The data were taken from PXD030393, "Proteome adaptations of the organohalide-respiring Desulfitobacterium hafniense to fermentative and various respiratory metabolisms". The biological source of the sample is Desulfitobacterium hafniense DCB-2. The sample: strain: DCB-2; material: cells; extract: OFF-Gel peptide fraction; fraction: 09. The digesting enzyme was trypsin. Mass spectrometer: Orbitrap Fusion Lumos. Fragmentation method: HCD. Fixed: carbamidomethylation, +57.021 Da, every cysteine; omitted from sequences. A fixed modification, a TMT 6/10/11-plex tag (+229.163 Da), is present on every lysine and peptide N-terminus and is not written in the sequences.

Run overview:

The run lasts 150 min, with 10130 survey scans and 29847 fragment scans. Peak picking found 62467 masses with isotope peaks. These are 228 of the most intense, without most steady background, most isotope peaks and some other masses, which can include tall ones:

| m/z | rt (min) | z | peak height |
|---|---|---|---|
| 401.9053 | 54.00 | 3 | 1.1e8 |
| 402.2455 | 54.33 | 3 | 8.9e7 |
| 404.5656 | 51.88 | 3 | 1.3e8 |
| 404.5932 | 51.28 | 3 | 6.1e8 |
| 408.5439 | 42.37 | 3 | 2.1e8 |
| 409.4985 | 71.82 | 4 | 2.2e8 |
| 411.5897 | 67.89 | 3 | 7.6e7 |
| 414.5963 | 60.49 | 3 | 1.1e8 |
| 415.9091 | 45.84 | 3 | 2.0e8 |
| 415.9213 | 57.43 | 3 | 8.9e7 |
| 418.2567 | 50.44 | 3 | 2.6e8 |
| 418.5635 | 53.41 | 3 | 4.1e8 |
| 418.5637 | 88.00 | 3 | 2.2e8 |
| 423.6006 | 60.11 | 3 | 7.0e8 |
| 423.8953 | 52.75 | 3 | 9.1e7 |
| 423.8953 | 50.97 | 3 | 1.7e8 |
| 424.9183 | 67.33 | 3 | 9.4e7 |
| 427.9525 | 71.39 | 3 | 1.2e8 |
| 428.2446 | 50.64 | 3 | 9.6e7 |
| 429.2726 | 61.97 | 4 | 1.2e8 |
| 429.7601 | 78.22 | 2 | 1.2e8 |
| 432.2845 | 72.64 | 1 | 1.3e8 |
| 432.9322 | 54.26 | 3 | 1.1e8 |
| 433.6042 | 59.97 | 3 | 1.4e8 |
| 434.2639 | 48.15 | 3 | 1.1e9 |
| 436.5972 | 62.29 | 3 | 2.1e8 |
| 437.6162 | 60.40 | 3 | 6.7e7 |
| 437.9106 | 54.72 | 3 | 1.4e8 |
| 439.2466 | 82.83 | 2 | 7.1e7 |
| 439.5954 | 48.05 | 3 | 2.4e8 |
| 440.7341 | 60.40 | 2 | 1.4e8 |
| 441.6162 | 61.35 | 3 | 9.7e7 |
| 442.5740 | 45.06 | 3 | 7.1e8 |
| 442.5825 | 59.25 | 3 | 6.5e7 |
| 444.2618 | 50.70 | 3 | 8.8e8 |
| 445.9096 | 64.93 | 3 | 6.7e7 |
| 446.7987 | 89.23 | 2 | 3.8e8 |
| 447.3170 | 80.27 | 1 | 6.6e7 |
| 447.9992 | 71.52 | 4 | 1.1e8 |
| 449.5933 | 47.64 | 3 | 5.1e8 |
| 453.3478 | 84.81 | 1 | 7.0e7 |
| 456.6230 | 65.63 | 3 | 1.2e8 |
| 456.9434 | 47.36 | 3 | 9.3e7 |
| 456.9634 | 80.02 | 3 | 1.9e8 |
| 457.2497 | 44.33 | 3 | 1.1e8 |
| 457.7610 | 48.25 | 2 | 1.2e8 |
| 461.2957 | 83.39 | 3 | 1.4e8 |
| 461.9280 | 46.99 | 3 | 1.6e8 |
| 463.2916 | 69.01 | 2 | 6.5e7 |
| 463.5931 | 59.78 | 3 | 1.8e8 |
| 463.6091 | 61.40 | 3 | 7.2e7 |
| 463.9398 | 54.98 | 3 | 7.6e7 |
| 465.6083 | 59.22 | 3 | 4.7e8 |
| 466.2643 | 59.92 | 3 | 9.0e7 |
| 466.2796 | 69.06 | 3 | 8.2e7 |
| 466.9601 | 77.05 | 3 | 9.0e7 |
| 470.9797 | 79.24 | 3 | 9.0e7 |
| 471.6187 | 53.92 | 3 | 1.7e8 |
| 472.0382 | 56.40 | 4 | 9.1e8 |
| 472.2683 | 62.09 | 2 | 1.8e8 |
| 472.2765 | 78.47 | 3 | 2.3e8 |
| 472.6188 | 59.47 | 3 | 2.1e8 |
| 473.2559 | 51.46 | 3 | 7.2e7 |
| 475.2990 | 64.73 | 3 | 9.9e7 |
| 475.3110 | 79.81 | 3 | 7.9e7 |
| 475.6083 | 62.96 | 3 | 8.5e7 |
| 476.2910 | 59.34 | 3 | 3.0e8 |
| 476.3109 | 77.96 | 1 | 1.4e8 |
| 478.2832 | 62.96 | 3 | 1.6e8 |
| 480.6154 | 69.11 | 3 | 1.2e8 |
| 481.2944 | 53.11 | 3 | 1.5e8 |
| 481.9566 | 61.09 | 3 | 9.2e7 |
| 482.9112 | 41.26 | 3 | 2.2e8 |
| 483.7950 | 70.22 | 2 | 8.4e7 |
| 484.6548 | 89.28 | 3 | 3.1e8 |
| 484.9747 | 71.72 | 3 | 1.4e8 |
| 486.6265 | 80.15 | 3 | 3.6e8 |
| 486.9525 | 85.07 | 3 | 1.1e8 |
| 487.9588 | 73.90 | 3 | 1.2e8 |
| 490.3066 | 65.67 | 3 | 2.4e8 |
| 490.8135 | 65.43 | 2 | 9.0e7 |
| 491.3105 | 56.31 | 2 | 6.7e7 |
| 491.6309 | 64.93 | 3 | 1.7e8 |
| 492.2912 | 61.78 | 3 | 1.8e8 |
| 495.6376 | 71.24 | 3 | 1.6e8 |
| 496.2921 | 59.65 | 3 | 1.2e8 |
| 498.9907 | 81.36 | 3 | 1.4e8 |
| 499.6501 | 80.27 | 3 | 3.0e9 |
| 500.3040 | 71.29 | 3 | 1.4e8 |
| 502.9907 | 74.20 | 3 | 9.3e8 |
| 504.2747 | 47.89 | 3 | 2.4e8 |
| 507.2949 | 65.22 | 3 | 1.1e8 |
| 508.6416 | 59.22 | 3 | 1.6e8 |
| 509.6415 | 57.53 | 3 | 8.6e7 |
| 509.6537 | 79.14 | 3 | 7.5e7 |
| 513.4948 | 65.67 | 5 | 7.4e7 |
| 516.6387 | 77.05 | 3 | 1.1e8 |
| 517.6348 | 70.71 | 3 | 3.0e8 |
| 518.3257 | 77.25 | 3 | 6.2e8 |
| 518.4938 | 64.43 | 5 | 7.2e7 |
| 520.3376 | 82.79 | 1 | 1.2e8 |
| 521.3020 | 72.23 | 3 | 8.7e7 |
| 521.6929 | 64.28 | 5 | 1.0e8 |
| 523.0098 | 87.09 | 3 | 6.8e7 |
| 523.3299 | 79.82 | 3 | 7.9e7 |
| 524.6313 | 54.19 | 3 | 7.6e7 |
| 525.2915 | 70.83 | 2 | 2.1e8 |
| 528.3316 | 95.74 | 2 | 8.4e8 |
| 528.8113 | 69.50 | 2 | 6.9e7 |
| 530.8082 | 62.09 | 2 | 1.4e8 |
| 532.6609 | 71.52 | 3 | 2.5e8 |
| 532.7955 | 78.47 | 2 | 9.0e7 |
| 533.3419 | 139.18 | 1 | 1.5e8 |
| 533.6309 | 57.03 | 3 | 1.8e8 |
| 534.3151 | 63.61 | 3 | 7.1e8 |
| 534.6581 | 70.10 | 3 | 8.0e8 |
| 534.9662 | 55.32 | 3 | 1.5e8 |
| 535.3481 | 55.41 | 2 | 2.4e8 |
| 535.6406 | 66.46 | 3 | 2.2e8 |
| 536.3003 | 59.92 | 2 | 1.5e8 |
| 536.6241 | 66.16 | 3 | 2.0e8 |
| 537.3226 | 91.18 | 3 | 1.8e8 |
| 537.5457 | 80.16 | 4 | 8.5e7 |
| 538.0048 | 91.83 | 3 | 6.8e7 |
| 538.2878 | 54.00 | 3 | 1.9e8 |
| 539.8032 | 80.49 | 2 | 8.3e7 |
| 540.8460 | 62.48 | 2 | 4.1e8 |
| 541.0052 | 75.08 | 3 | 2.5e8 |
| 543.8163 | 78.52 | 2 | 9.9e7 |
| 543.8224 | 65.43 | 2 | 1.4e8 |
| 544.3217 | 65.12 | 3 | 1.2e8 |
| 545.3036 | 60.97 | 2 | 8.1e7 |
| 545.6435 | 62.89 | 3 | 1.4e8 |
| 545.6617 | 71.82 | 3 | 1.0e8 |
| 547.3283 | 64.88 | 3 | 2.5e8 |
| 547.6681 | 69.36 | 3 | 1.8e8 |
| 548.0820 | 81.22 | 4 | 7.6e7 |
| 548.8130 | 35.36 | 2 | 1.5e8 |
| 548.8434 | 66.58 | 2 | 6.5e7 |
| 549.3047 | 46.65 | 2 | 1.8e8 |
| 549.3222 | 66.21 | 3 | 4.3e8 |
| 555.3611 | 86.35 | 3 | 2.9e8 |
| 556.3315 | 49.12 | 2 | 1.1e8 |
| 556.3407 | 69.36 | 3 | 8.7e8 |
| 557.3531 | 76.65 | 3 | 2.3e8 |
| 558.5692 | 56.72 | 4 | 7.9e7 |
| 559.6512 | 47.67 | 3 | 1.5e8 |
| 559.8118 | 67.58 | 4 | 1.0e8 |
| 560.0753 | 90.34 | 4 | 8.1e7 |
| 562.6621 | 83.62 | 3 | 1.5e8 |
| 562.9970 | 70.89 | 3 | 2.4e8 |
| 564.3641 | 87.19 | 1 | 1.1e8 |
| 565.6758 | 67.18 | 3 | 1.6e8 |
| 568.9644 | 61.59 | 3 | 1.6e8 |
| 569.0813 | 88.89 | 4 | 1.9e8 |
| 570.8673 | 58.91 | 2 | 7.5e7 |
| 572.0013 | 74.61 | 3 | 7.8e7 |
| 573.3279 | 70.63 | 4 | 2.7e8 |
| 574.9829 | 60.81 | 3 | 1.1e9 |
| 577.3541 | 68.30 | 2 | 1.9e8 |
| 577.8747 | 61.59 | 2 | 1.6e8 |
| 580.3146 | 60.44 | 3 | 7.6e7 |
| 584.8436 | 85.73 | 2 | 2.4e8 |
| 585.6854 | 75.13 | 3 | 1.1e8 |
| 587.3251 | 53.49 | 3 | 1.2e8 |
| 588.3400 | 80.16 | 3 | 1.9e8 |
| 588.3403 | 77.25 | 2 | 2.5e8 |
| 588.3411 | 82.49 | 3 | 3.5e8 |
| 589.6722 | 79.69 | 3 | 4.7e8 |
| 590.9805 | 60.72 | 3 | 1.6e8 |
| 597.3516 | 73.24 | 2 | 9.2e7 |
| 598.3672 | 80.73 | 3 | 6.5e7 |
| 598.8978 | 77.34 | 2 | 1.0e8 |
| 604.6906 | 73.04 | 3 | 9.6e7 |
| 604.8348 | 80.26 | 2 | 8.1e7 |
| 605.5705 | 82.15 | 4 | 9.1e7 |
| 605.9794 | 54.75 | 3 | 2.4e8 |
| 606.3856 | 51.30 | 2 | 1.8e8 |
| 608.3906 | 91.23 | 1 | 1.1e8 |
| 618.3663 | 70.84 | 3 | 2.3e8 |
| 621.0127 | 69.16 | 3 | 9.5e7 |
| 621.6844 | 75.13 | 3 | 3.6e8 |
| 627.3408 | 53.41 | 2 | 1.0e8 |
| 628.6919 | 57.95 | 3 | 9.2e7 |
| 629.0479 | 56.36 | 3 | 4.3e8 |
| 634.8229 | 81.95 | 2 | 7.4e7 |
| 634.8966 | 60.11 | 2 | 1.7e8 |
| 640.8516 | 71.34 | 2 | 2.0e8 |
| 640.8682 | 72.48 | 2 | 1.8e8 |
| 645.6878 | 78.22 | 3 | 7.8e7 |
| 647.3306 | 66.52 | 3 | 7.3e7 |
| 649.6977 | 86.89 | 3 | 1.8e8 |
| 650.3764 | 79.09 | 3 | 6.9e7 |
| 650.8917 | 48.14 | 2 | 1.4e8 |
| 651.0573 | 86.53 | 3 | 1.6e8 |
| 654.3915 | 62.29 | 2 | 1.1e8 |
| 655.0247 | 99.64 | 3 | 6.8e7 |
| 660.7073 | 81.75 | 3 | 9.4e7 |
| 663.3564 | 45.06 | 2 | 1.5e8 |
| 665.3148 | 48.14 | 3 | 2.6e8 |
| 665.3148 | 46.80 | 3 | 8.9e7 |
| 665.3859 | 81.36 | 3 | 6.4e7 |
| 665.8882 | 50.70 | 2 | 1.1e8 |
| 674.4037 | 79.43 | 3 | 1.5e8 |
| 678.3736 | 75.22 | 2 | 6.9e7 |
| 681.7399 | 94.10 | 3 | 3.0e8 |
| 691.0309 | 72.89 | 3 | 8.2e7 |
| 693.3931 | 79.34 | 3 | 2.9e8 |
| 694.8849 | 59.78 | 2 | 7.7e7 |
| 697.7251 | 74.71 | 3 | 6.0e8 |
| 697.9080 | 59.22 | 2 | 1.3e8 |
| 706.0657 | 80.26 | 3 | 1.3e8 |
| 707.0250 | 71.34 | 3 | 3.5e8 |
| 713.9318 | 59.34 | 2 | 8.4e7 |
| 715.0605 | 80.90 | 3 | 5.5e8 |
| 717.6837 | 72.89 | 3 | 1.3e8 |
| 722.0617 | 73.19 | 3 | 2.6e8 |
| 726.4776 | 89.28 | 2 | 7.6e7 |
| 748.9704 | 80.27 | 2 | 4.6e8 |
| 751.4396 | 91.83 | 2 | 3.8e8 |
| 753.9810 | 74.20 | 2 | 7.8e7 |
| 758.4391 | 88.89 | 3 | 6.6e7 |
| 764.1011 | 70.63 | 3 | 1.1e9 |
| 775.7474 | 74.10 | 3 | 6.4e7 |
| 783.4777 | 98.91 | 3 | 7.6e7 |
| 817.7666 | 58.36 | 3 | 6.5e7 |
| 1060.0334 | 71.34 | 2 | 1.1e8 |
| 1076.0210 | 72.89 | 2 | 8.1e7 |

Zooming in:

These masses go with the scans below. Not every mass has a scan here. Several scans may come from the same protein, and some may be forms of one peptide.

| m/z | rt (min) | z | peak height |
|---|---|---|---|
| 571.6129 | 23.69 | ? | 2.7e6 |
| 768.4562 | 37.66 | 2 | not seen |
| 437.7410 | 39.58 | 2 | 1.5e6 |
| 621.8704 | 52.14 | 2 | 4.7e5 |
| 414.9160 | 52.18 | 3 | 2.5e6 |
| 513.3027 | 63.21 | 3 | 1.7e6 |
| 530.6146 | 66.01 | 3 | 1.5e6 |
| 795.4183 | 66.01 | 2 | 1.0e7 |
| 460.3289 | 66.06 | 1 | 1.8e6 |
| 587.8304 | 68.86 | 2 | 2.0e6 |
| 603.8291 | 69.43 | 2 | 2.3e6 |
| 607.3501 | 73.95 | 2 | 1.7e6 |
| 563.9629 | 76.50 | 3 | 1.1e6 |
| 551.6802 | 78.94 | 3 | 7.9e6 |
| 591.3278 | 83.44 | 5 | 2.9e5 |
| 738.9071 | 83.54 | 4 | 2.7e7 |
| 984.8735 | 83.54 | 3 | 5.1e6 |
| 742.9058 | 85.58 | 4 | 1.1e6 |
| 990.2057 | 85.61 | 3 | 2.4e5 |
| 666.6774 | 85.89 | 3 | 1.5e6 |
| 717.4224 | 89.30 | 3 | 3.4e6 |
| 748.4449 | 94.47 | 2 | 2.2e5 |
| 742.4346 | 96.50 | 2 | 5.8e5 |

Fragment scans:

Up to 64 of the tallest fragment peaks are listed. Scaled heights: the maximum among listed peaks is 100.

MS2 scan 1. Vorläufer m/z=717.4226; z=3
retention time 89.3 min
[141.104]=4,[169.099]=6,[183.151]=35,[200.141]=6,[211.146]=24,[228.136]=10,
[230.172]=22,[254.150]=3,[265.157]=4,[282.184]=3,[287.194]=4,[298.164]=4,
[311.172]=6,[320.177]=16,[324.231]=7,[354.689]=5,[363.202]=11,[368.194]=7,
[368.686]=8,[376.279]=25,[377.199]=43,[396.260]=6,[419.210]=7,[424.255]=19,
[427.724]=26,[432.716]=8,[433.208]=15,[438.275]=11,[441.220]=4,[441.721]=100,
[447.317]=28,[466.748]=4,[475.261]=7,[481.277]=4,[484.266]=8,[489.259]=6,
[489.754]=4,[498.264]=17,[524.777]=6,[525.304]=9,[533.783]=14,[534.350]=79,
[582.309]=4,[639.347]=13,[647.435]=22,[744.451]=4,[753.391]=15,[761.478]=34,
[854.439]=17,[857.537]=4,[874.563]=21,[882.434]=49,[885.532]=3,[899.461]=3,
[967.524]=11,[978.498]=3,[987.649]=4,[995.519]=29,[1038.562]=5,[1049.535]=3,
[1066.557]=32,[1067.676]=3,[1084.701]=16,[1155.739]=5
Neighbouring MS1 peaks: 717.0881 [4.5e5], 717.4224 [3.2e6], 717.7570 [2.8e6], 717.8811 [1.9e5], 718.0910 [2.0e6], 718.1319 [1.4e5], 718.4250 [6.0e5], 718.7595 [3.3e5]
Explained peaks: y_1 = 376.28, y_2 = 447.32, y_3 = 534.35, y_4 = 647.44, y_5 = 761.48, y_6 = 874.56, y_7 = 987.65, y_8 = 1084.70, y_9 = 1155.74, b_1 = 287.19, b_2 = 424.26, b_3 = 525.30, b_4 = 639.35, b_4²⁺ = 320.18, b_5 = 753.39, b_5²⁺ = 377.20, b_6 = 882.43, b_6²⁺ = 441.72, b_7 = 995.52, b_7²⁺ = 498.26, b_8 = 1066.56, b_8²⁺ = 533.78, b_9²⁺ = 582.31, y_5-NH3 = 744.45, y_6-NH3 = 857.54, y_8-NH3 = 1067.68, b_3-H2O²⁺ = 254.15, b_4-H2O²⁺ = 311.17, b_5-H2O²⁺ = 368.19, b_5-NH3²⁺ = 368.69, b_6-H2O²⁺ = 432.72, b_6-NH3²⁺ = 433.21, b_7-NH3 = 978.50, b_7-H2O²⁺ = 489.26, b_7-NH3²⁺ = 489.75, b_8-NH3 = 1049.54, b_8-H2O²⁺ = 524.78, a_2 = 396.26, a_6 = 854.44, a_7 = 967.52, a_8 = 1038.56, int AP-CO = 141.10, int AP = 169.10, int PI-CO = 183.15, int LN-CO = 200.14, int PI = 211.15, int LN = 228.14, int IAP = 282.18, int PIL = 324.23, int PILN = 438.28, tag ion = 230.17
Candidates: {"GHTNNEIAPILNISAK": "99%"}

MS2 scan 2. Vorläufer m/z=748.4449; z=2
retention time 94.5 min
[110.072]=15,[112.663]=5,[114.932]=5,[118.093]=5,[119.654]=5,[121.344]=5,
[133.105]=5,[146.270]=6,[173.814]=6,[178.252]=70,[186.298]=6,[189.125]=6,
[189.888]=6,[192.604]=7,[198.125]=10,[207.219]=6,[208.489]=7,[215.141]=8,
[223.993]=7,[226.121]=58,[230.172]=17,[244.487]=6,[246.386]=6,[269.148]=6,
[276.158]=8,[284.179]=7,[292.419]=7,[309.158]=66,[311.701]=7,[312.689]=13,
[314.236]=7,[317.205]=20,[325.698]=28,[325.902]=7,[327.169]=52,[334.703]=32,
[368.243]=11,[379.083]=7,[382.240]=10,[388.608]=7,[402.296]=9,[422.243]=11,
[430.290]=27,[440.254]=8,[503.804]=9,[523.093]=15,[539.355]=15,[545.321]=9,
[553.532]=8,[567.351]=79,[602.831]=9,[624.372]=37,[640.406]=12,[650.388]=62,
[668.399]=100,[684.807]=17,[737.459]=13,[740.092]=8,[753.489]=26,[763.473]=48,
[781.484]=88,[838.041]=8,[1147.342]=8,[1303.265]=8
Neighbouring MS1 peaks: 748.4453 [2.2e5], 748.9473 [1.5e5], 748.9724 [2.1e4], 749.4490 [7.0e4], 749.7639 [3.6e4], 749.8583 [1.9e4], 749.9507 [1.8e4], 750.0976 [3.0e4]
Explained peaks: y_2 = 189.13, y_3 = 276.16, b_1 = 317.21, b_2 = 430.29, b_3 = 567.35, b_4 = 668.40, b_5 = 781.48, b_7²⁺ = 503.80, b_4-H2O = 650.39, b_5-H2O = 763.47, b_8-H2O²⁺ = 545.32, a_2 = 402.30, a_3 = 539.36, a_4 = 640.41, a_5 = 753.49, int PQ-CO = 198.13, int TI = 215.14, int PQ = 226.12, int PQT-H2O = 309.16, int PQT = 327.17, int TIPQ = 440.25, imm H = 110.07, tag ion = 230.17
Candidates: {"SLHTIPQTLSGL": "99%"}

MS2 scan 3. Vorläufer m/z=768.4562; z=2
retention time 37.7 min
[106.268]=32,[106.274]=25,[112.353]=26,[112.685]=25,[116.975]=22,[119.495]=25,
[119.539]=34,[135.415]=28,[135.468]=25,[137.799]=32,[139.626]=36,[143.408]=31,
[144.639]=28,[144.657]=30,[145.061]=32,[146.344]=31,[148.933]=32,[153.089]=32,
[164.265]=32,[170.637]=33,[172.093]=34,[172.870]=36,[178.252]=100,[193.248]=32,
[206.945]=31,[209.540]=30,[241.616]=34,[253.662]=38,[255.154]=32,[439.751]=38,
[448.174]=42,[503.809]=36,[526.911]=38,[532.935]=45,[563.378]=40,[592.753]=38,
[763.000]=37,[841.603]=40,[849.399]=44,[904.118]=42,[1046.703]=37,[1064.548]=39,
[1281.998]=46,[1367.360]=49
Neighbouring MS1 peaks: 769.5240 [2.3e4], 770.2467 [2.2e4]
Explained peaks: no ion series assigned
Candidates: not identified

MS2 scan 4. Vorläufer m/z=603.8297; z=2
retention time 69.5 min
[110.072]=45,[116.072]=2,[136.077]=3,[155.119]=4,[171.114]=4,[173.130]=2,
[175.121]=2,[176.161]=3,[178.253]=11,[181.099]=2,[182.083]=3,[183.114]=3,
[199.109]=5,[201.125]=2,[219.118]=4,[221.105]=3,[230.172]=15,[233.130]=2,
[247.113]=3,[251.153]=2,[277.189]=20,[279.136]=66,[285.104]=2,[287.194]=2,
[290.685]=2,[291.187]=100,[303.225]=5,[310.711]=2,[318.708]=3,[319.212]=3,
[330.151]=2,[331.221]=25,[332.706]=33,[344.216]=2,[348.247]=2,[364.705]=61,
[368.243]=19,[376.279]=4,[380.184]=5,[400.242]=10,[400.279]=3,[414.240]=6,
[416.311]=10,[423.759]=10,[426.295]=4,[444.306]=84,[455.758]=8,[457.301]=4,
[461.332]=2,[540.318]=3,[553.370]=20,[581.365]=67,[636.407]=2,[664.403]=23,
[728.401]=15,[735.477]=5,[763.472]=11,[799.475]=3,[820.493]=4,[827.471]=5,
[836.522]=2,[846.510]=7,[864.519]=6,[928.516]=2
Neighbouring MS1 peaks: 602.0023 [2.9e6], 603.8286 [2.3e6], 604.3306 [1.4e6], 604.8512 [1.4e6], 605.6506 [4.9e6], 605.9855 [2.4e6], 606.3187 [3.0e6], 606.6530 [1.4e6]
Explained peaks: y_1 = 182.08, y_2 = 279.14, y_3 = 380.18, b_1 = 331.22, b_2 = 444.31, b_3 = 581.37, b_4 = 728.40, b_4²⁺ = 364.71, b_5 = 827.47, b_5²⁺ = 414.24, b_6 = 928.52, b_2-H2O = 426.30, b_4-CH4SO = 664.40, b_5-CH4SO = 763.47, b_6-CH4SO = 864.52, b_6-H2O²⁺ = 455.76, a_1 = 303.23, a_2 = 416.31, a_3 = 553.37, a_5 = 799.48, int TP-CO = 171.11, int VT-CO = 173.13, int TP-H2O = 181.10, int VT-H2O = 183.11, int TP = 199.11, int VT = 201.13, int M[Oxidation]V-CO = 219.12, int M[Oxidation]V = 247.11, int LH = 251.15, int HM[Oxidation] = 285.10, imm H = 110.07, imm Y = 136.08, tag ion = 230.17
Candidates: {"TLHM[Oxidation]VTPY": "99%"}

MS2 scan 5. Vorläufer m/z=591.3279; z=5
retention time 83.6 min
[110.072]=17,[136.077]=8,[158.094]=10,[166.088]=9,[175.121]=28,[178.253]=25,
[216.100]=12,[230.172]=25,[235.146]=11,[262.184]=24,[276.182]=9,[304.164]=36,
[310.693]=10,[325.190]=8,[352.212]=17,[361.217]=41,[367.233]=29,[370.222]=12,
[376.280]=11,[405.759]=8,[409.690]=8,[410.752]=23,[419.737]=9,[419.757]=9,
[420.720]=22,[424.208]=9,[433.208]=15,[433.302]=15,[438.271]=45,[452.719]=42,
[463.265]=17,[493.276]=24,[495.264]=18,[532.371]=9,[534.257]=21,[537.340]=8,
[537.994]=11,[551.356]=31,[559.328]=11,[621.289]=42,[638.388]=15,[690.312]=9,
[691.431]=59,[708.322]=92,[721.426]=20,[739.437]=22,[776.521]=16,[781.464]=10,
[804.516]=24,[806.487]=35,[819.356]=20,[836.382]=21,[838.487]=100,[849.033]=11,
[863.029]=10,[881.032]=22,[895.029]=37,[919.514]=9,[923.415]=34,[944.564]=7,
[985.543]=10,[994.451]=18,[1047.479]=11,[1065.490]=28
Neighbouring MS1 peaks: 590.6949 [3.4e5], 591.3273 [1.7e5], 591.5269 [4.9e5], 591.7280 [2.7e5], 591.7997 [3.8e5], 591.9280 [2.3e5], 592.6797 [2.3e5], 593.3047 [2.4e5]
Explained peaks: y_1 = 175.12, y_2 = 304.16, y_3 = 433.21, y_4 = 534.26, y_5 = 621.29, y_6 = 708.32, y_7 = 836.38, y_8 = 923.42, y_9 = 994.45, y_10 = 1065.49, b_1 = 367.23, b_2 = 438.27, b_3 = 551.36, b_3²⁺ = 276.18, b_4 = 638.39, b_5 = 739.44, b_5²⁺ = 370.22, b_6²⁺ = 419.76, b_7 = 985.54, b_7²⁺ = 493.28, b_12²⁺ = 781.46, b_13²⁺ = 838.49, b_13³⁺ = 559.33, b_14²⁺ = 895.03, b_15²⁺ = 944.56, y_1-NH3 = 158.09, y_6-H2O = 690.31, y_7-NH3 = 819.36, y_7-H2O²⁺ = 409.69, y_10-H2O = 1047.48, b_4-H2O²⁺ = 310.69, b_5-H2O = 721.43, b_5-H2O²⁺ = 361.22, b_6-H2O²⁺ = 410.75, int SQ = 216.10, int PIN = 325.19, int PLRPIN = 691.43, imm H = 110.07, tag ion = 230.17
Candidates: {"HAISTVM[Oxidation]PLRPINLVAASQSSTEER": "99%"}

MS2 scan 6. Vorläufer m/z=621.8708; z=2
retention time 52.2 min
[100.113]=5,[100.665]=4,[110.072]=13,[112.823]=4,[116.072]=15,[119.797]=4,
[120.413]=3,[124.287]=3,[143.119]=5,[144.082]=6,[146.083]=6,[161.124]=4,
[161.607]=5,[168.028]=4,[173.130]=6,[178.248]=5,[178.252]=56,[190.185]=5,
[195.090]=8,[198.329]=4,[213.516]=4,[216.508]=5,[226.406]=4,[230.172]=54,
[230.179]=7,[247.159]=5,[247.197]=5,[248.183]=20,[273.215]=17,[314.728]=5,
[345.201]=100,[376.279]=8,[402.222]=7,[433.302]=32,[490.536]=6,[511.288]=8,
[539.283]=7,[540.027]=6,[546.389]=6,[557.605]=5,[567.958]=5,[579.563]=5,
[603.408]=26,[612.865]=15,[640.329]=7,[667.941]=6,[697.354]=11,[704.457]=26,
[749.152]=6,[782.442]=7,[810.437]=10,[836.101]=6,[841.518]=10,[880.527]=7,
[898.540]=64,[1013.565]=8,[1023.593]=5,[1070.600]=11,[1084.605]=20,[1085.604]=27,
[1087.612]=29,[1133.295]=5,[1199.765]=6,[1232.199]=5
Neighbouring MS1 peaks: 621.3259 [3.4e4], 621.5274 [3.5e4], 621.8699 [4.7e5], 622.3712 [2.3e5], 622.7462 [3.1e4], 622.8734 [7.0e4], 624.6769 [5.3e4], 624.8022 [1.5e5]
Explained peaks: y_1 = 376.28, y_2 = 433.30, y_3 = 546.39, y_4 = 603.41, y_5 = 704.46, y_6 = 841.52, y_7 = 898.54, b_1 = 345.20, b_2 = 402.22, b_3 = 539.28, b_4 = 640.33, b_5 = 697.35, b_6 = 810.44, y_7-H2O = 880.53, a_3 = 511.29, a_6 = 782.44, p-H2O²⁺ = 612.87, int GH = 195.09, imm H = 110.07, tag ion = 230.17
Candidates: {"N[Deamidated]GHTGIGK": "99%"}

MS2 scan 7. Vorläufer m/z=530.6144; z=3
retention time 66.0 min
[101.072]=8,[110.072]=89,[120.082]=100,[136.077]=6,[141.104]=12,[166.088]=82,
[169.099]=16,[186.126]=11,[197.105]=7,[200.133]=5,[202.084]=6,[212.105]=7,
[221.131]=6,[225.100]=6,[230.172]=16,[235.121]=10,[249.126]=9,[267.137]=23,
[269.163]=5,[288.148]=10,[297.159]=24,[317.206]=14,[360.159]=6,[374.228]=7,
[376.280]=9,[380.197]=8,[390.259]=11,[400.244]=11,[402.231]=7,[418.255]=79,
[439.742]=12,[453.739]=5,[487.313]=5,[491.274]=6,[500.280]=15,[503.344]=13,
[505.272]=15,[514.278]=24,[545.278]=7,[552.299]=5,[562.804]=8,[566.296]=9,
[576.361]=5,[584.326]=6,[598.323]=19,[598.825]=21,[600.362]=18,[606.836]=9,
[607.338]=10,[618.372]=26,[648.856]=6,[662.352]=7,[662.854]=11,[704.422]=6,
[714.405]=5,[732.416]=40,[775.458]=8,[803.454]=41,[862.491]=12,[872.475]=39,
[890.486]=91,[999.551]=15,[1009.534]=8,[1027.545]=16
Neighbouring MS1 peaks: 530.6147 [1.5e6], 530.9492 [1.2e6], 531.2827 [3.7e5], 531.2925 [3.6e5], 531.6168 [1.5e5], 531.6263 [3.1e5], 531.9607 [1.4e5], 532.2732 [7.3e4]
Explained peaks: y_1 = 166.09, y_2 = 267.14, b_1 = 317.21, b_2 = 418.26, b_4 = 618.37, b_5 = 732.42, b_6 = 803.45, b_7 = 890.49, b_8 = 1027.55, b_8²⁺ = 514.28, b_9²⁺ = 562.80, b_10²⁺ = 598.32, b_11²⁺ = 662.35, y_2-H2O = 249.13, y_5-H2O = 545.28, b_2-H2O = 400.24, b_4-H2O = 600.36, b_5-H2O = 714.41, b_7-H2O = 872.48, b_8-H2O = 1009.53, b_8-H2O²⁺ = 505.27, a_2 = 390.26, a_3 = 503.34, a_5 = 704.42, a_6 = 775.46, a_7 = 862.49, a_8 = 999.55, int PA-CO = 141.10, int PA = 169.10, int SH-CO = 197.11, int SN = 202.08, int SH = 225.10, int HP = 235.12, int PAQ = 297.16, imm Q = 101.07, imm H = 110.07, imm F = 120.08, tag ion = 230.17, b_10²⁺ 13C = 598.83
Candidates: {"STISNASHPAQTF": "99%"}

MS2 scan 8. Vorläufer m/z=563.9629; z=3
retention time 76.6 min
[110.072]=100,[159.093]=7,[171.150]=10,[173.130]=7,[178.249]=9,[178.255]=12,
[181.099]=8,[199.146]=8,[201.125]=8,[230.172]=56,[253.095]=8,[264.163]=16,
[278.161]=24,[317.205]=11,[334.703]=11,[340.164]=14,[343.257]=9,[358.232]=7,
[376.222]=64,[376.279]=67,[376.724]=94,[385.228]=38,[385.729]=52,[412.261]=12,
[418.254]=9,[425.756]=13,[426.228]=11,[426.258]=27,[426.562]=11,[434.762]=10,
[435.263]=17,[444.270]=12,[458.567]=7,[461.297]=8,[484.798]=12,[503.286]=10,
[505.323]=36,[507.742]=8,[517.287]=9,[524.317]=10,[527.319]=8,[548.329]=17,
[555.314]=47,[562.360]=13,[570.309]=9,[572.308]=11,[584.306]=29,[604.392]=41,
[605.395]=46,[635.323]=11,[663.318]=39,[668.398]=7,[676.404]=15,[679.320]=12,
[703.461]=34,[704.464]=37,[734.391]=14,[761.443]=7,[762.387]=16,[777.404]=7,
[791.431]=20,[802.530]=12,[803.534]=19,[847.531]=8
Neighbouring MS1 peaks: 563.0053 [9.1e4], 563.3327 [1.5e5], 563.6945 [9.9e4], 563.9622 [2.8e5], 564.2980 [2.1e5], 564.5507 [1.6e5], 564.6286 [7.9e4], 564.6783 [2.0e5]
Explained peaks: y_1 = 376.28, y_2 = 562.36, y_3 = 676.40, y_4 = 791.43, b_1 = 317.21, b_2 = 503.29, b_3 = 663.32, b_4 = 762.39, b_6²⁺ = 507.74, a_3 = 635.32, a_4 = 734.39, imm H = 110.07, imm W = 159.09, tag ion = 230.17
Candidates: {"SWCVHDNWK": "99%"}

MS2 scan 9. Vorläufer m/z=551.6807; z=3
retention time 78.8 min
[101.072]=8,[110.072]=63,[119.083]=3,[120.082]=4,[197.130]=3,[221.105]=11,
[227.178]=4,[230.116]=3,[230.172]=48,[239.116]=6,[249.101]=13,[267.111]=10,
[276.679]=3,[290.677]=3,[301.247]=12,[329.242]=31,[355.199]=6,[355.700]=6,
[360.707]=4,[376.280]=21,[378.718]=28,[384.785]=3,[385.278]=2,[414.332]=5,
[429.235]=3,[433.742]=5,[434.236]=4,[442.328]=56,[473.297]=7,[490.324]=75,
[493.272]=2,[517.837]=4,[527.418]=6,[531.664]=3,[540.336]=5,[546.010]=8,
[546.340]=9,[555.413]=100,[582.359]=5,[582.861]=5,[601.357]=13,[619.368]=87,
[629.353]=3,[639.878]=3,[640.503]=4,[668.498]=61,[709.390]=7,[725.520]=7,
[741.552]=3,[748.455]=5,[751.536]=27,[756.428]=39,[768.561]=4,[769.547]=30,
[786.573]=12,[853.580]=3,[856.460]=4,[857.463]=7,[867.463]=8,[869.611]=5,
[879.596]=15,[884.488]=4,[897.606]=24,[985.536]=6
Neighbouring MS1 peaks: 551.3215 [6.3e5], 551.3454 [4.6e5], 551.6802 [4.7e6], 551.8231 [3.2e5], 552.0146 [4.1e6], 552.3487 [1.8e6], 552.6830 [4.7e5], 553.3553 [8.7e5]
Explained peaks: y_1 = 376.28, y_2 = 490.32, y_3 = 619.37, y_4 = 756.43, y_4²⁺ = 378.72, y_5 = 884.49, y_6 = 985.54, y_6²⁺ = 493.27, b_1 = 329.24, b_2 = 442.33, b_3 = 555.41, b_4 = 668.50, b_5 = 769.55, b_6 = 897.61, b_7²⁺ = 517.84, b_8²⁺ = 582.36, y_2-NH3 = 473.30, y_3-H2O = 601.36, y_5-NH3 = 867.46, y_5-H2O²⁺ = 433.74, y_5-NH3²⁺ = 434.24, b_5-H2O = 751.54, b_6-H2O = 879.60, a_1 = 301.25, a_2 = 414.33, a_3 = 527.42, a_4 = 640.50, a_5 = 741.55, a_6 = 869.61, p-NH3³⁺ = 546.01, int IL = 227.18, int TQ = 230.12, int HE-CO = 239.12, int HE-H2O = 249.10, int HE = 267.11, imm Q = 101.07, imm H = 110.07, tag ion = 230.17, p-NH3³⁺ 13C = 546.34, b_8²⁺ 13C = 582.86
Candidates: {"VILLTQHENK": "99%"}

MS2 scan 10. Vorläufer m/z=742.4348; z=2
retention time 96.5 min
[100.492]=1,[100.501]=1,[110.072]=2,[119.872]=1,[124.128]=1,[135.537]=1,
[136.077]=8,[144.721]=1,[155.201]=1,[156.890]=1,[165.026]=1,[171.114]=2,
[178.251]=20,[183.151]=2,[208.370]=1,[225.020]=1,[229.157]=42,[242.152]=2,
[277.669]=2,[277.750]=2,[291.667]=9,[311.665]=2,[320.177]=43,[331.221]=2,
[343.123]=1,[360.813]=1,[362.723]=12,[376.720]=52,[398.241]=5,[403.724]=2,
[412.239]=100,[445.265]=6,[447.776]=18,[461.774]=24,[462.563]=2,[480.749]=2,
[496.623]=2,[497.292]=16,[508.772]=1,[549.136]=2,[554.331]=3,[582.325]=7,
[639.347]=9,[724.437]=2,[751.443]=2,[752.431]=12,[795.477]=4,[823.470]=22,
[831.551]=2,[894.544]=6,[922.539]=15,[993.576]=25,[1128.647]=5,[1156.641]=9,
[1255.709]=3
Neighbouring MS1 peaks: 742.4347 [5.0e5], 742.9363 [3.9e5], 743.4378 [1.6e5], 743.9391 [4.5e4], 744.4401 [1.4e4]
Explained peaks: y_2 = 229.16, b_1 = 331.22, b_2 = 445.27, b_3 = 582.33, b_4 = 639.35, b_5 = 752.43, b_6 = 823.47, b_6²⁺ = 412.24, b_7 = 922.54, b_7²⁺ = 461.77, b_8 = 993.58, b_8²⁺ = 497.29, b_9 = 1156.64, b_10 = 1255.71, b_6-NH3²⁺ = 403.72, a_3 = 554.33, a_5 = 724.44, a_6 = 795.48, a_7 = 894.54, a_9 = 1128.65, int GL = 171.11, int GLA = 242.15, imm H = 110.07, imm Y = 136.08
Candidates: {"TNHGLAVAYVPL": "99%"}

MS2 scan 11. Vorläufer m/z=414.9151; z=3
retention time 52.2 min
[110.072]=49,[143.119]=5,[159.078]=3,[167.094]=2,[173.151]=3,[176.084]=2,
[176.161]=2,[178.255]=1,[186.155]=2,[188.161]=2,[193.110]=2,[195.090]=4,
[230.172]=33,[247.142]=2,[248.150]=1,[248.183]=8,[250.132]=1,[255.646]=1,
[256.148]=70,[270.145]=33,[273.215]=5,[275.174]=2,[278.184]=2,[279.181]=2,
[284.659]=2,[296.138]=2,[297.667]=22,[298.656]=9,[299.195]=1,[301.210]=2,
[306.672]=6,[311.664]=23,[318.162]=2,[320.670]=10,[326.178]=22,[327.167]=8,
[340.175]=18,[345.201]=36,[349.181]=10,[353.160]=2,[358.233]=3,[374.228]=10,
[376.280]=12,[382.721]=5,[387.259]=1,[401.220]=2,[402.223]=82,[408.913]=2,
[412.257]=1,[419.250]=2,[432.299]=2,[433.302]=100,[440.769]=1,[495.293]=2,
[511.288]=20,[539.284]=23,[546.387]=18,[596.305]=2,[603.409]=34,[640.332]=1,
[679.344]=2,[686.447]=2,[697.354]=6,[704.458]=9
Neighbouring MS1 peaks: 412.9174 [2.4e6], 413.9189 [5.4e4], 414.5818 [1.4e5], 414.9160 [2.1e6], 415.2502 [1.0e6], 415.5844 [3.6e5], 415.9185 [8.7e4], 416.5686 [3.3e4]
The same neutral mass as scan 6, in a different charge state and at about the same time. Recurring here: that scan's b_3, b_4, b_5, y_1, y_2, y_3, y_4 and y_5.
Explained peaks: y_1 = 376.28, y_2 = 433.30, y_3 = 546.39, y_4 = 603.41, y_5 = 704.46, b_1 = 345.20, b_2 = 402.22, b_3 = 539.28, b_3²⁺ = 270.15, b_4 = 640.33, b_4²⁺ = 320.67, b_5 = 697.35, b_5²⁺ = 349.18, y_5-H2O = 686.45, y_6-H2O²⁺ = 412.26, y_7-H2O²⁺ = 440.77, b_4-H2O²⁺ = 311.66, b_5-H2O = 679.34, b_5-H2O²⁺ = 340.18, a_2 = 374.23, a_3 = 511.29, p-H2O³⁺ = 408.91, int TG = 159.08, int GH-CO = 167.09, int GH = 195.09, int GHT = 296.14, int GHTG = 353.16, imm H = 110.07, tag ion = 230.17
Candidates: {"N[Deamidated]GHTGIGK": "99%"}

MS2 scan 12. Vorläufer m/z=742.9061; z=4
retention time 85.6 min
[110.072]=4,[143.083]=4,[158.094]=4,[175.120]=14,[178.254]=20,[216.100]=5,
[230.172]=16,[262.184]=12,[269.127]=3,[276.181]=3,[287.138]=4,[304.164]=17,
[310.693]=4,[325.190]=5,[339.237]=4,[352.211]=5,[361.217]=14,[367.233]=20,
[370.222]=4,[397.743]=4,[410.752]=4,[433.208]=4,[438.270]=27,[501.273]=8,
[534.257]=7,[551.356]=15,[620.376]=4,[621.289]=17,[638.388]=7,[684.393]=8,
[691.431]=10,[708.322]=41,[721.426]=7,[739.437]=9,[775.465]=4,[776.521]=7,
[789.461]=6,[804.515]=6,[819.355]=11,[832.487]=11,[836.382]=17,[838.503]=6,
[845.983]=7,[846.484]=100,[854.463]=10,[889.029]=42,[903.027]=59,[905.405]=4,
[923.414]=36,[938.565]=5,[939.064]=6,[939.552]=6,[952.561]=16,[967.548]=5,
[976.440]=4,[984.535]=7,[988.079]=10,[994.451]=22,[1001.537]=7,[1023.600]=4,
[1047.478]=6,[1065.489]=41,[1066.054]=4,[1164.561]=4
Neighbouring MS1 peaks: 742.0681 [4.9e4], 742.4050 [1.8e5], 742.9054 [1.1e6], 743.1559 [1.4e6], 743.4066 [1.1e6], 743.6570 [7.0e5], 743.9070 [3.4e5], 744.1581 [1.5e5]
Relative to scan 5, the neutral mass is about 15.99 Da heavier. Recurring here: that scan's y_3, y_4, y_5, y_6, y_7, y_8, y_9 and y_10. Shifted by that mass, divided by the ion's charge: scan 5's b_7 to 1001.54, b_7²⁺ to 501.27, b_12²⁺ to 789.46, b_13²⁺ to 846.48, b_14²⁺ to 903.03.
Explained peaks: y_1 = 175.12, y_2 = 304.16, y_3 = 433.21, y_4 = 534.26, y_5 = 621.29, y_6 = 708.32, y_7 = 836.38, y_8 = 923.41, y_9 = 994.45, y_10 = 1065.49, y_11 = 1164.56, y_18²⁺ = 984.54, y_19²⁺ = 1066.05, b_1 = 367.23, b_2 = 438.27, b_3 = 551.36, b_3²⁺ = 276.18, b_4 = 638.39, b_5 = 739.44, b_5²⁺ = 370.22, b_6 = 838.50, b_7 = 1001.54, b_7²⁺ = 501.27, b_10²⁺ = 684.39, b_12²⁺ = 789.46, b_13²⁺ = 846.48, b_14²⁺ = 903.03, b_15²⁺ = 952.56, b_16²⁺ = 988.08, b_17²⁺ = 1023.60, y_1-NH3 = 158.09, y_2-NH3 = 287.14, y_7-NH3 = 819.36, y_8-H2O = 905.41, y_9-H2O = 976.44, y_10-H2O = 1047.48, b_4-H2O = 620.38, b_4-H2O²⁺ = 310.69, b_5-H2O = 721.43, b_5-H2O²⁺ = 361.22, b_6-H2O²⁺ = 410.75, a_1 = 339.24, int AA = 143.08, int SQ = 216.10, int PIN = 325.19, int PLRPIN = 691.43, imm H = 110.07, tag ion = 230.17
Candidates: {"HAISTVM[Dioxidation]PLRPINLVAASQSSTEER": "90%"}

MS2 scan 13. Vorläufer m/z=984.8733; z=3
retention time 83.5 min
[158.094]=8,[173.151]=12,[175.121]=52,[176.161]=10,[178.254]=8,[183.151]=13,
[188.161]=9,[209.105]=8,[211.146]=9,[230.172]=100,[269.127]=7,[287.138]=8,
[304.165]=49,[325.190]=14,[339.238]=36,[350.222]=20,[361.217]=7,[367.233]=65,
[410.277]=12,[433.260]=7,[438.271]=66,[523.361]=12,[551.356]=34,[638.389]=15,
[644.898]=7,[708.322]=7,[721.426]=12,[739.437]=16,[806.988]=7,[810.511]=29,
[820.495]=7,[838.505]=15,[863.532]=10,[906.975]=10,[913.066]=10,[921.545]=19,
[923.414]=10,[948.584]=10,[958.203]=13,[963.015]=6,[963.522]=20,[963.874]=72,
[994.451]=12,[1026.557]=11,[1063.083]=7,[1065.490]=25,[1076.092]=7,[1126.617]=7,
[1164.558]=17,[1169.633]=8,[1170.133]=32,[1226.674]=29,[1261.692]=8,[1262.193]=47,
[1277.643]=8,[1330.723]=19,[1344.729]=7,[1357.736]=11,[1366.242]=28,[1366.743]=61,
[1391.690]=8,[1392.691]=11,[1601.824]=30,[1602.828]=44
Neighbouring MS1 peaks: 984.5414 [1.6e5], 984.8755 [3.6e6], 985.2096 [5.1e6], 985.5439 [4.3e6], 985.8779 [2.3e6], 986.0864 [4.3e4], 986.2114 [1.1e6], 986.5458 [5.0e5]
Same neutral mass as scan 5, at another charge and at about the same time. Recurring here: that scan's b_4, b_5, y_1, y_2, y_6, y_8, y_9 and y_10.
Explained peaks: y_1 = 175.12, y_2 = 304.17, y_6 = 708.32, y_8 = 923.41, y_9 = 994.45, y_10 = 1065.49, y_11 = 1164.56, y_12 = 1277.64, y_13 = 1391.69, y_15 = 1601.82, b_1 = 367.23, b_2 = 438.27, b_3 = 551.36, b_4 = 638.39, b_5 = 739.44, b_6 = 838.51, y_1-NH3 = 158.09, y_2-NH3 = 287.14, b_5-H2O = 721.43, b_5-H2O²⁺ = 361.22, b_6-H2O = 820.50, b_7-CH4SO = 921.55, a_1 = 339.24, a_2 = 410.28, a_3 = 523.36, a_6 = 810.51, int PL-CO = 183.15, int PL = 211.15, int PIN = 325.19, tag ion = 230.17, y_13 13C = 1392.69, y_15 13C = 1602.83
Candidates: {"HAISTVM[Oxidation]PLRPINLVAASQSSTEER": "99%"}

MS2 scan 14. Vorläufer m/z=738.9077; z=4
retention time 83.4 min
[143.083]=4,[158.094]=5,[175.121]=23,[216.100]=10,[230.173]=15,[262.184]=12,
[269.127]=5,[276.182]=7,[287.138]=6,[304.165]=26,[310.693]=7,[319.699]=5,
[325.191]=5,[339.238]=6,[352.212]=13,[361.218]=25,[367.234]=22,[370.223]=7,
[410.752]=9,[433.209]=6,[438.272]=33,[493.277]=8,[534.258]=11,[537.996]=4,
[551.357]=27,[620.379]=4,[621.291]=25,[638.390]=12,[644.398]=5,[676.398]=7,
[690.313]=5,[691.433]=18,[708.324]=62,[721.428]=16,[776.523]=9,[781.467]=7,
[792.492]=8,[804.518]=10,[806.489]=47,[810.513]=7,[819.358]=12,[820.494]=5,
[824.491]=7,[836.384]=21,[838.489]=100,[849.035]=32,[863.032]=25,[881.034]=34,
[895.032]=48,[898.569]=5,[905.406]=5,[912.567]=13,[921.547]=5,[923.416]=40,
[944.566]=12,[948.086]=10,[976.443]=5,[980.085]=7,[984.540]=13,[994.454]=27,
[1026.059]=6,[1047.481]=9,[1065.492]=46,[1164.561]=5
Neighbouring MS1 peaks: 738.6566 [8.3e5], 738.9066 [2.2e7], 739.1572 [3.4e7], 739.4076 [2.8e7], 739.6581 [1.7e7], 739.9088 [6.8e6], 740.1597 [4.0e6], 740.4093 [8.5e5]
Same neutral mass as scan 5, at another charge and at about the same time. Recurring here: that scan's y_3, y_4, y_5, y_6, y_7, y_8, y_9 and y_10.
Explained peaks: y_1 = 175.12, y_2 = 304.17, y_3 = 433.21, y_4 = 534.26, y_5 = 621.29, y_6 = 708.32, y_7 = 836.38, y_8 = 923.42, y_9 = 994.45, y_10 = 1065.49, y_11 = 1164.56, y_18²⁺ = 984.54, b_1 = 367.23, b_2 = 438.27, b_3 = 551.36, b_3²⁺ = 276.18, b_4 = 638.39, b_4²⁺ = 319.70, b_5²⁺ = 370.22, b_7²⁺ = 493.28, b_10²⁺ = 676.40, b_12²⁺ = 781.47, b_13²⁺ = 838.49, b_14²⁺ = 895.03, b_15²⁺ = 944.57, b_16²⁺ = 980.09, y_1-NH3 = 158.09, y_2-NH3 = 287.14, y_6-H2O = 690.31, y_7-NH3 = 819.36, y_8-H2O = 905.41, y_9-H2O = 976.44, y_10-H2O = 1047.48, b_4-H2O = 620.38, b_4-H2O²⁺ = 310.69, b_5-H2O = 721.43, b_5-H2O²⁺ = 361.22, b_6-H2O = 820.49, b_6-H2O²⁺ = 410.75, b_7-CH4SO = 921.55, a_1 = 339.24, int AA = 143.08, int SQ = 216.10, int PIN = 325.19, int PLRPIN = 691.43, tag ion = 230.17
Candidates: {"HAISTVM[Oxidation]PLRPINLVAASQSSTEER": "99%"}

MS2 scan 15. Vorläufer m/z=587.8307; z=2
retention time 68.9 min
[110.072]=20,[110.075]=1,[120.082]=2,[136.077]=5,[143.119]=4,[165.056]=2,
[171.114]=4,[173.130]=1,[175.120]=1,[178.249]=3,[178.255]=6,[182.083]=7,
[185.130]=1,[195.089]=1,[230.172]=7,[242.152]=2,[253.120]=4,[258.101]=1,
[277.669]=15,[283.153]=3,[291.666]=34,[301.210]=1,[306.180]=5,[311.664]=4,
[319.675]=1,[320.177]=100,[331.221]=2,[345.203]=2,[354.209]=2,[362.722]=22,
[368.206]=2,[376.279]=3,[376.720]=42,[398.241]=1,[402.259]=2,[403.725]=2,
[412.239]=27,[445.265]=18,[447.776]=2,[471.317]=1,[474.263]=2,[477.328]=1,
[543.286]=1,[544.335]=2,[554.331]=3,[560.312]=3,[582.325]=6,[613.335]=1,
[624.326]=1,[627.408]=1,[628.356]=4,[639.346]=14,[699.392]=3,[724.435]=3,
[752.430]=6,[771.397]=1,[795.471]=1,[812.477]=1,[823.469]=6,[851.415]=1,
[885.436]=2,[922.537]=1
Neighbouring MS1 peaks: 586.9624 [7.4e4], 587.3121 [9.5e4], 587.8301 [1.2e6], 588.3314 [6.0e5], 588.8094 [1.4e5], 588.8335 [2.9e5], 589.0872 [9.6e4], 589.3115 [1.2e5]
Relative to scan 10, this peptide measures about 309.21 Da lighter. Shared peaks include scan 10's b_1, b_2, b_3, b_4, b_5, b_6, b_6²⁺ and b_7.
Explained peaks: y_1 = 182.08, y_2 = 253.12, b_1 = 331.22, b_2 = 445.27, b_3 = 582.33, b_4 = 639.35, b_4²⁺ = 320.18, b_5 = 752.43, b_5²⁺ = 376.72, b_6 = 823.47, b_6²⁺ = 412.24, b_7 = 922.54, b_4-NH3²⁺ = 311.66, b_5-NH3²⁺ = 368.21, b_6-NH3²⁺ = 403.73, a_3 = 554.33, a_5 = 724.44, a_6 = 795.47, int GL-CO = 143.12, int GL = 171.11, int LA = 185.13, int HG = 195.09, int GLA = 242.15, imm H = 110.07, imm Y = 136.08, tag ion = 230.17
Candidates: {"TNHGLAVAY": "99%"}

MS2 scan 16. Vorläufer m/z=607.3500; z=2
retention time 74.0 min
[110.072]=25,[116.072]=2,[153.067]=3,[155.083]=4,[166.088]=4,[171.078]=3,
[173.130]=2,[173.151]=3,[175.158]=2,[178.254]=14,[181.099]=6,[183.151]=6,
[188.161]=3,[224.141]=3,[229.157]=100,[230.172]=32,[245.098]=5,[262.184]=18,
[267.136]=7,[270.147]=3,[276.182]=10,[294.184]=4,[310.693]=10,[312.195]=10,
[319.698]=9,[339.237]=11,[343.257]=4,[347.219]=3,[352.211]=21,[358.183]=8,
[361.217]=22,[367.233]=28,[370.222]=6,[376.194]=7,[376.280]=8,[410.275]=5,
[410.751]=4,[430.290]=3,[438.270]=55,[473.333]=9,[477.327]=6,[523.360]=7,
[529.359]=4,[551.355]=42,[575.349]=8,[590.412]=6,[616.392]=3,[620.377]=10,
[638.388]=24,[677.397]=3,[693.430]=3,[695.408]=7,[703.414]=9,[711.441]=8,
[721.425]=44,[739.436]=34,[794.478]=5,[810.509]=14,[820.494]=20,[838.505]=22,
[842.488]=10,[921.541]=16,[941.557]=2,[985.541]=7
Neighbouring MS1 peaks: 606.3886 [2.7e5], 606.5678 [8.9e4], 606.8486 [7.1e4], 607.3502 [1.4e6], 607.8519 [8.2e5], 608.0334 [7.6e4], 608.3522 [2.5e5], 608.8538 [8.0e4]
Against scan 13, this peptide measures about 1738.91 Da lighter. The peaks in common include scan 13's b_1, b_2, b_3, b_4, b_5 and b_6.
Explained peaks: y_2 = 229.16, y_3 = 376.19, b_1 = 367.23, b_2 = 438.27, b_3 = 551.36, b_4 = 638.39, b_4²⁺ = 319.70, b_5 = 739.44, b_5²⁺ = 370.22, b_6 = 838.51, b_7 = 985.54, y_3-CH4SO = 312.20, y_3-H2O = 358.18, b_4-H2O = 620.38, b_4-H2O²⁺ = 310.69, b_5-H2O = 721.43, b_5-H2O²⁺ = 361.22, b_6-H2O = 820.49, b_6-H2O²⁺ = 410.75, b_7-CH4SO = 921.54, a_1 = 339.24, a_2 = 410.28, a_3 = 523.36, a_5 = 711.44, a_6 = 810.51, p-CH4SO²⁺ = 575.35, int M[Oxidation]P = 245.10, imm H = 110.07, tag ion = 230.17
Candidates: {"HAISTVM[Oxidation]PL": "99%"}

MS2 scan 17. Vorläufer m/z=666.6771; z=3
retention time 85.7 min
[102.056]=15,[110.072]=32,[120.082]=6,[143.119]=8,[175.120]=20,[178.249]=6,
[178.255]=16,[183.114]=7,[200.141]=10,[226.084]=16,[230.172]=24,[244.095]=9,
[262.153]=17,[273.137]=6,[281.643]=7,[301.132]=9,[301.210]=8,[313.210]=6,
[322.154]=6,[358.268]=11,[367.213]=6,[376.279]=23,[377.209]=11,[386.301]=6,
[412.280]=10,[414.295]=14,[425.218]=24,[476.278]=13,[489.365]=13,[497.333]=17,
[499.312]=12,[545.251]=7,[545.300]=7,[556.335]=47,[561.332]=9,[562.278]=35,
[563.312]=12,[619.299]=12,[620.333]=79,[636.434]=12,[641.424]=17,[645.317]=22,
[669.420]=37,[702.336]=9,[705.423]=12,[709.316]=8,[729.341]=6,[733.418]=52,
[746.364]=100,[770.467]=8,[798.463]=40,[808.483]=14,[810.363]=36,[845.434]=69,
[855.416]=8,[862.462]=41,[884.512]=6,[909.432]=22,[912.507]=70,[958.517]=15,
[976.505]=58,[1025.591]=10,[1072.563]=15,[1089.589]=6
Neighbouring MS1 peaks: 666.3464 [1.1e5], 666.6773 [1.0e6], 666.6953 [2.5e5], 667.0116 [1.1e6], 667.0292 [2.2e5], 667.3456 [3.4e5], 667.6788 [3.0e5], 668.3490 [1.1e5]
Explained peaks: y_1 = 175.12, y_2 = 262.15, y_3 = 425.22, y_4 = 562.28, y_4²⁺ = 281.64, y_5 = 709.32, y_6 = 810.36, y_7 = 909.43, b_1 = 377.21, b_2 = 476.28, b_3 = 563.31, b_4 = 620.33, b_5 = 733.42, b_6 = 862.46, b_7 = 976.51, b_8 = 1089.59, y_4-NH3 = 545.25, y_5-CH4SO = 645.32, y_6-CH4SO = 746.36, y_7-CH4SO = 845.43, y_8-CH4SO = 958.52, b_2-CH4SO = 412.28, b_3-CH4SO = 499.31, b_3-H2O = 545.30, b_4-CH4SO = 556.34, b_5-CH4SO = 669.42, b_6-CH4SO = 798.46, b_7-CH4SO = 912.51, b_8-CH4SO = 1025.59, b_8-NH3 = 1072.56, a_5 = 705.42, imm E = 102.06, imm H = 110.07, tag ion = 230.17
Candidates: {"M[Oxidation]VSGLENLVTM[Oxidation]HYSR": "99%"}

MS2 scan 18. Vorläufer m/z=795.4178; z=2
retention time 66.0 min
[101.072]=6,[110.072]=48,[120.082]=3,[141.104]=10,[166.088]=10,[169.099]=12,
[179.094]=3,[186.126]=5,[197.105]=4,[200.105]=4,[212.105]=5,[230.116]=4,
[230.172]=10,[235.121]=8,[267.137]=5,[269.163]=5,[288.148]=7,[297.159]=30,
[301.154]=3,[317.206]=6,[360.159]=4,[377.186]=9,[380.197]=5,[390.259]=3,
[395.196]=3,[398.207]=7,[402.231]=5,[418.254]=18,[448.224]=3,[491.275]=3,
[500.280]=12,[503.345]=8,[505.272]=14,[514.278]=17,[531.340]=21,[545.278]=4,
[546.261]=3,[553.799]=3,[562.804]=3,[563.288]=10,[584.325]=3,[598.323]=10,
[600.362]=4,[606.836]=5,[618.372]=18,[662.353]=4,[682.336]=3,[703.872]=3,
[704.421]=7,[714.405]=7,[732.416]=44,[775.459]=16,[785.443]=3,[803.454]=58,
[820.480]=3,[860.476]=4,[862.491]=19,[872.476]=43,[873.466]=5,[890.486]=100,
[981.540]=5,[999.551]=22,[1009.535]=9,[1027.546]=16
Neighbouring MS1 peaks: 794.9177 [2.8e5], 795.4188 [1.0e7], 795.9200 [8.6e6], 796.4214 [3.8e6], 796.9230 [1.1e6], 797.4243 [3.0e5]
The same neutral mass as scan 7, in a different charge state and at about the same time. Recurring here: that scan's b_7, b_8, b_8²⁺, b_9²⁺, b_10²⁺, b_11²⁺, y_1 and y_2.
Explained peaks: y_1 = 166.09, y_2 = 267.14, y_3 = 395.20, y_5 = 563.29, b_1 = 317.21, b_2 = 418.25, b_3 = 531.34, b_4 = 618.37, b_5 = 732.42, b_6 = 803.45, b_7 = 890.49, b_8 = 1027.55, b_8²⁺ = 514.28, b_9²⁺ = 562.80, b_10²⁺ = 598.32, b_11²⁺ = 662.35, y_3-H2O = 377.19, y_4-H2O = 448.22, y_5-H2O = 545.28, y_5-NH3 = 546.26, y_6-H2O = 682.34, b_4-H2O = 600.36, b_5-H2O = 714.41, b_6-H2O = 785.44, b_7-H2O = 872.48, b_7-NH3 = 873.47, b_8-H2O = 1009.54, b_8-H2O²⁺ = 505.27, b_9-H2O²⁺ = 553.80, b_12-H2O²⁺ = 703.87, a_2 = 390.26, a_3 = 503.35, a_5 = 704.42, a_6 = 775.46, a_7 = 862.49, a_8 = 999.55, int PA-CO = 141.10, int PA = 169.10, int AQ = 200.11, int QT-H2O = 212.11, int QT = 230.12, int HP = 235.12, int PAQ = 297.16, int AQT = 301.15, int PAQT = 398.21, imm Q = 101.07, imm H = 110.07, imm F = 120.08, tag ion = 230.17
Candidates: {"STISNASHPAQTF": "99%"}

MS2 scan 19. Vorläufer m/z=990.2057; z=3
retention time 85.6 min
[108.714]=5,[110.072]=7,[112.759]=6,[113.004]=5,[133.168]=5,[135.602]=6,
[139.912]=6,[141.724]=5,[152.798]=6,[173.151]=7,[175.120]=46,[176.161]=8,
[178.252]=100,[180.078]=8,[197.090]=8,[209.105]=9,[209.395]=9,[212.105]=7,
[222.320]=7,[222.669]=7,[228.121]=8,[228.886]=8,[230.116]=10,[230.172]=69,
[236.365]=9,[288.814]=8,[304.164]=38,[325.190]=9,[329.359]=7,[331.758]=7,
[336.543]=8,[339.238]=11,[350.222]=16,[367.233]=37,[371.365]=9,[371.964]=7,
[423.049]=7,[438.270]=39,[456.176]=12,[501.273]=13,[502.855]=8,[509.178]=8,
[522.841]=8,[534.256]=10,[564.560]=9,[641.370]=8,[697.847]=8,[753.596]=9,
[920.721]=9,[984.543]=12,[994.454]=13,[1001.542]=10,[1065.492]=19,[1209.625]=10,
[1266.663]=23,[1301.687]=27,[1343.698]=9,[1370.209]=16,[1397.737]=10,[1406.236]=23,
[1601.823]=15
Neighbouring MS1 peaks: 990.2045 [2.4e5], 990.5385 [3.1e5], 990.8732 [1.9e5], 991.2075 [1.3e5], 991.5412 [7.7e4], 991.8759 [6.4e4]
Explained peaks: y_1 = 175.12, y_2 = 304.16, y_4 = 534.26, y_9 = 994.45, y_10 = 1065.49, y_15 = 1601.82, y_18²⁺ = 984.54, y_22²⁺ = 1209.63, y_24²⁺ = 1301.69, b_1 = 367.23, b_2 = 438.27, b_7 = 1001.54, b_7²⁺ = 501.27, b_24²⁺ = 1397.74, a_1 = 339.24, int AAS-H2O = 212.11, int AAS = 230.12, int PIN = 325.19, imm H = 110.07, tag ion = 230.17
Candidates: {"HAISTVM[Dioxidation]PLRPINLVAASQSSTEER": "40%"}

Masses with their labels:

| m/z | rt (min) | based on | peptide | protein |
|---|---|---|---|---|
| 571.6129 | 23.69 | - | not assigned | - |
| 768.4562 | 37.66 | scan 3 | not assigned | - |
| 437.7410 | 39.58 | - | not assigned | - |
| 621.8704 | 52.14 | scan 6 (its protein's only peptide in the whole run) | N[Deamidated]GHTGIGK | Endoribonuclease YoeB (B8FVC3) (rests on one peptide) |
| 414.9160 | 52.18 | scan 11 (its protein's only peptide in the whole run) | N[Deamidated]GHTGIGK | Endoribonuclease YoeB (B8FVC3) (rests on one peptide) |
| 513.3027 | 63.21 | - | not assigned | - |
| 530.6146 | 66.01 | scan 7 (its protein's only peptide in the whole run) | STISNASHPAQTF | Aminotransferase class I and II (B8FYP8) (rests on one peptide) |
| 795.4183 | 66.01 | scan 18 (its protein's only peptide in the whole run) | STISNASHPAQTF | Aminotransferase class I and II (B8FYP8) (rests on one peptide) |
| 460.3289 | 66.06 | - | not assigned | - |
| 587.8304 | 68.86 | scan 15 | TNHGLAVAY | VanW family protein (B8FVP0) |
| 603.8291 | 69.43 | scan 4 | TLHM[Oxidation]VTPY | Asp/Glu/hydantoin racemase (B8G0V0) |
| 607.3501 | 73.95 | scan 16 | HAISTVM[Oxidation]PL | hfq |
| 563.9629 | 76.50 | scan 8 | SWCVHDNWK | Uncharacterized protein (B8FSK7) |
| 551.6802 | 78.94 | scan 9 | VILLTQHENK | Stage 0 sporulation protein A homolog (B8G148) |
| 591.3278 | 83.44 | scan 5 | HAISTVM[Oxidation]PLRPINLVAASQSSTEER | hfq |
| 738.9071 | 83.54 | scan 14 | HAISTVM[Oxidation]PLRPINLVAASQSSTEER | hfq |
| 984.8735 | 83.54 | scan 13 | HAISTVM[Oxidation]PLRPINLVAASQSSTEER | hfq |
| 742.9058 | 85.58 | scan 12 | HAISTVM[Dioxidation]PLRPINLVAASQSSTEER | hfq |
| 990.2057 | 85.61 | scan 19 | HAISTVM[Dioxidation]PLRPINLVAASQSSTEER (only a guess) | hfq, if the peptide is right |
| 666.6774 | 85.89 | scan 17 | M[Oxidation]VSGLENLVTM[Oxidation]HYSR | Asp/Glu/hydantoin racemase (B8G0V0) |
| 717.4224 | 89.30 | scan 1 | GHTNNEIAPILNISAK | Stage 0 sporulation protein A homolog (B8G148) |
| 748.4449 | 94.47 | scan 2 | SLHTIPQTLSGL | Uncharacterized protein (B8FSK7) |
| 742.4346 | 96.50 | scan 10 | TNHGLAVAYVPL | VanW family protein (B8FVP0) |

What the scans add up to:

- Scans 1 and 9: 2 peptides of Stage 0 sporulation protein A homolog (Dhaf_1205, B8G148). These scans cover residues 80-89 and 164-179 of its 212 residues.
- Scans 2 and 8: 2 peptides of Uncharacterized protein (Dhaf_2184, B8FSK7). These scans cover residues 110-118 and 128-139 of its 709 residues.
- Scans 4 and 17: 2 peptides of Asp/Glu/hydantoin racemase (Dhaf_0302, B8G0V0). These scans cover residues 32-46 and 130-137 of its 250 residues.
- Scans 5, 12, 13, 14 and 16: 2 peptides of RNA-binding protein Hfq (hfq, B8FWE3). These scans cover residues 59-83 of its 83 residues. Scan 19 may belong here too.
- Scans 10 and 15: 2 peptides of VanW family protein (Dhaf_4437, B8FVP0). These scans cover residues 312-323 of its 503 residues.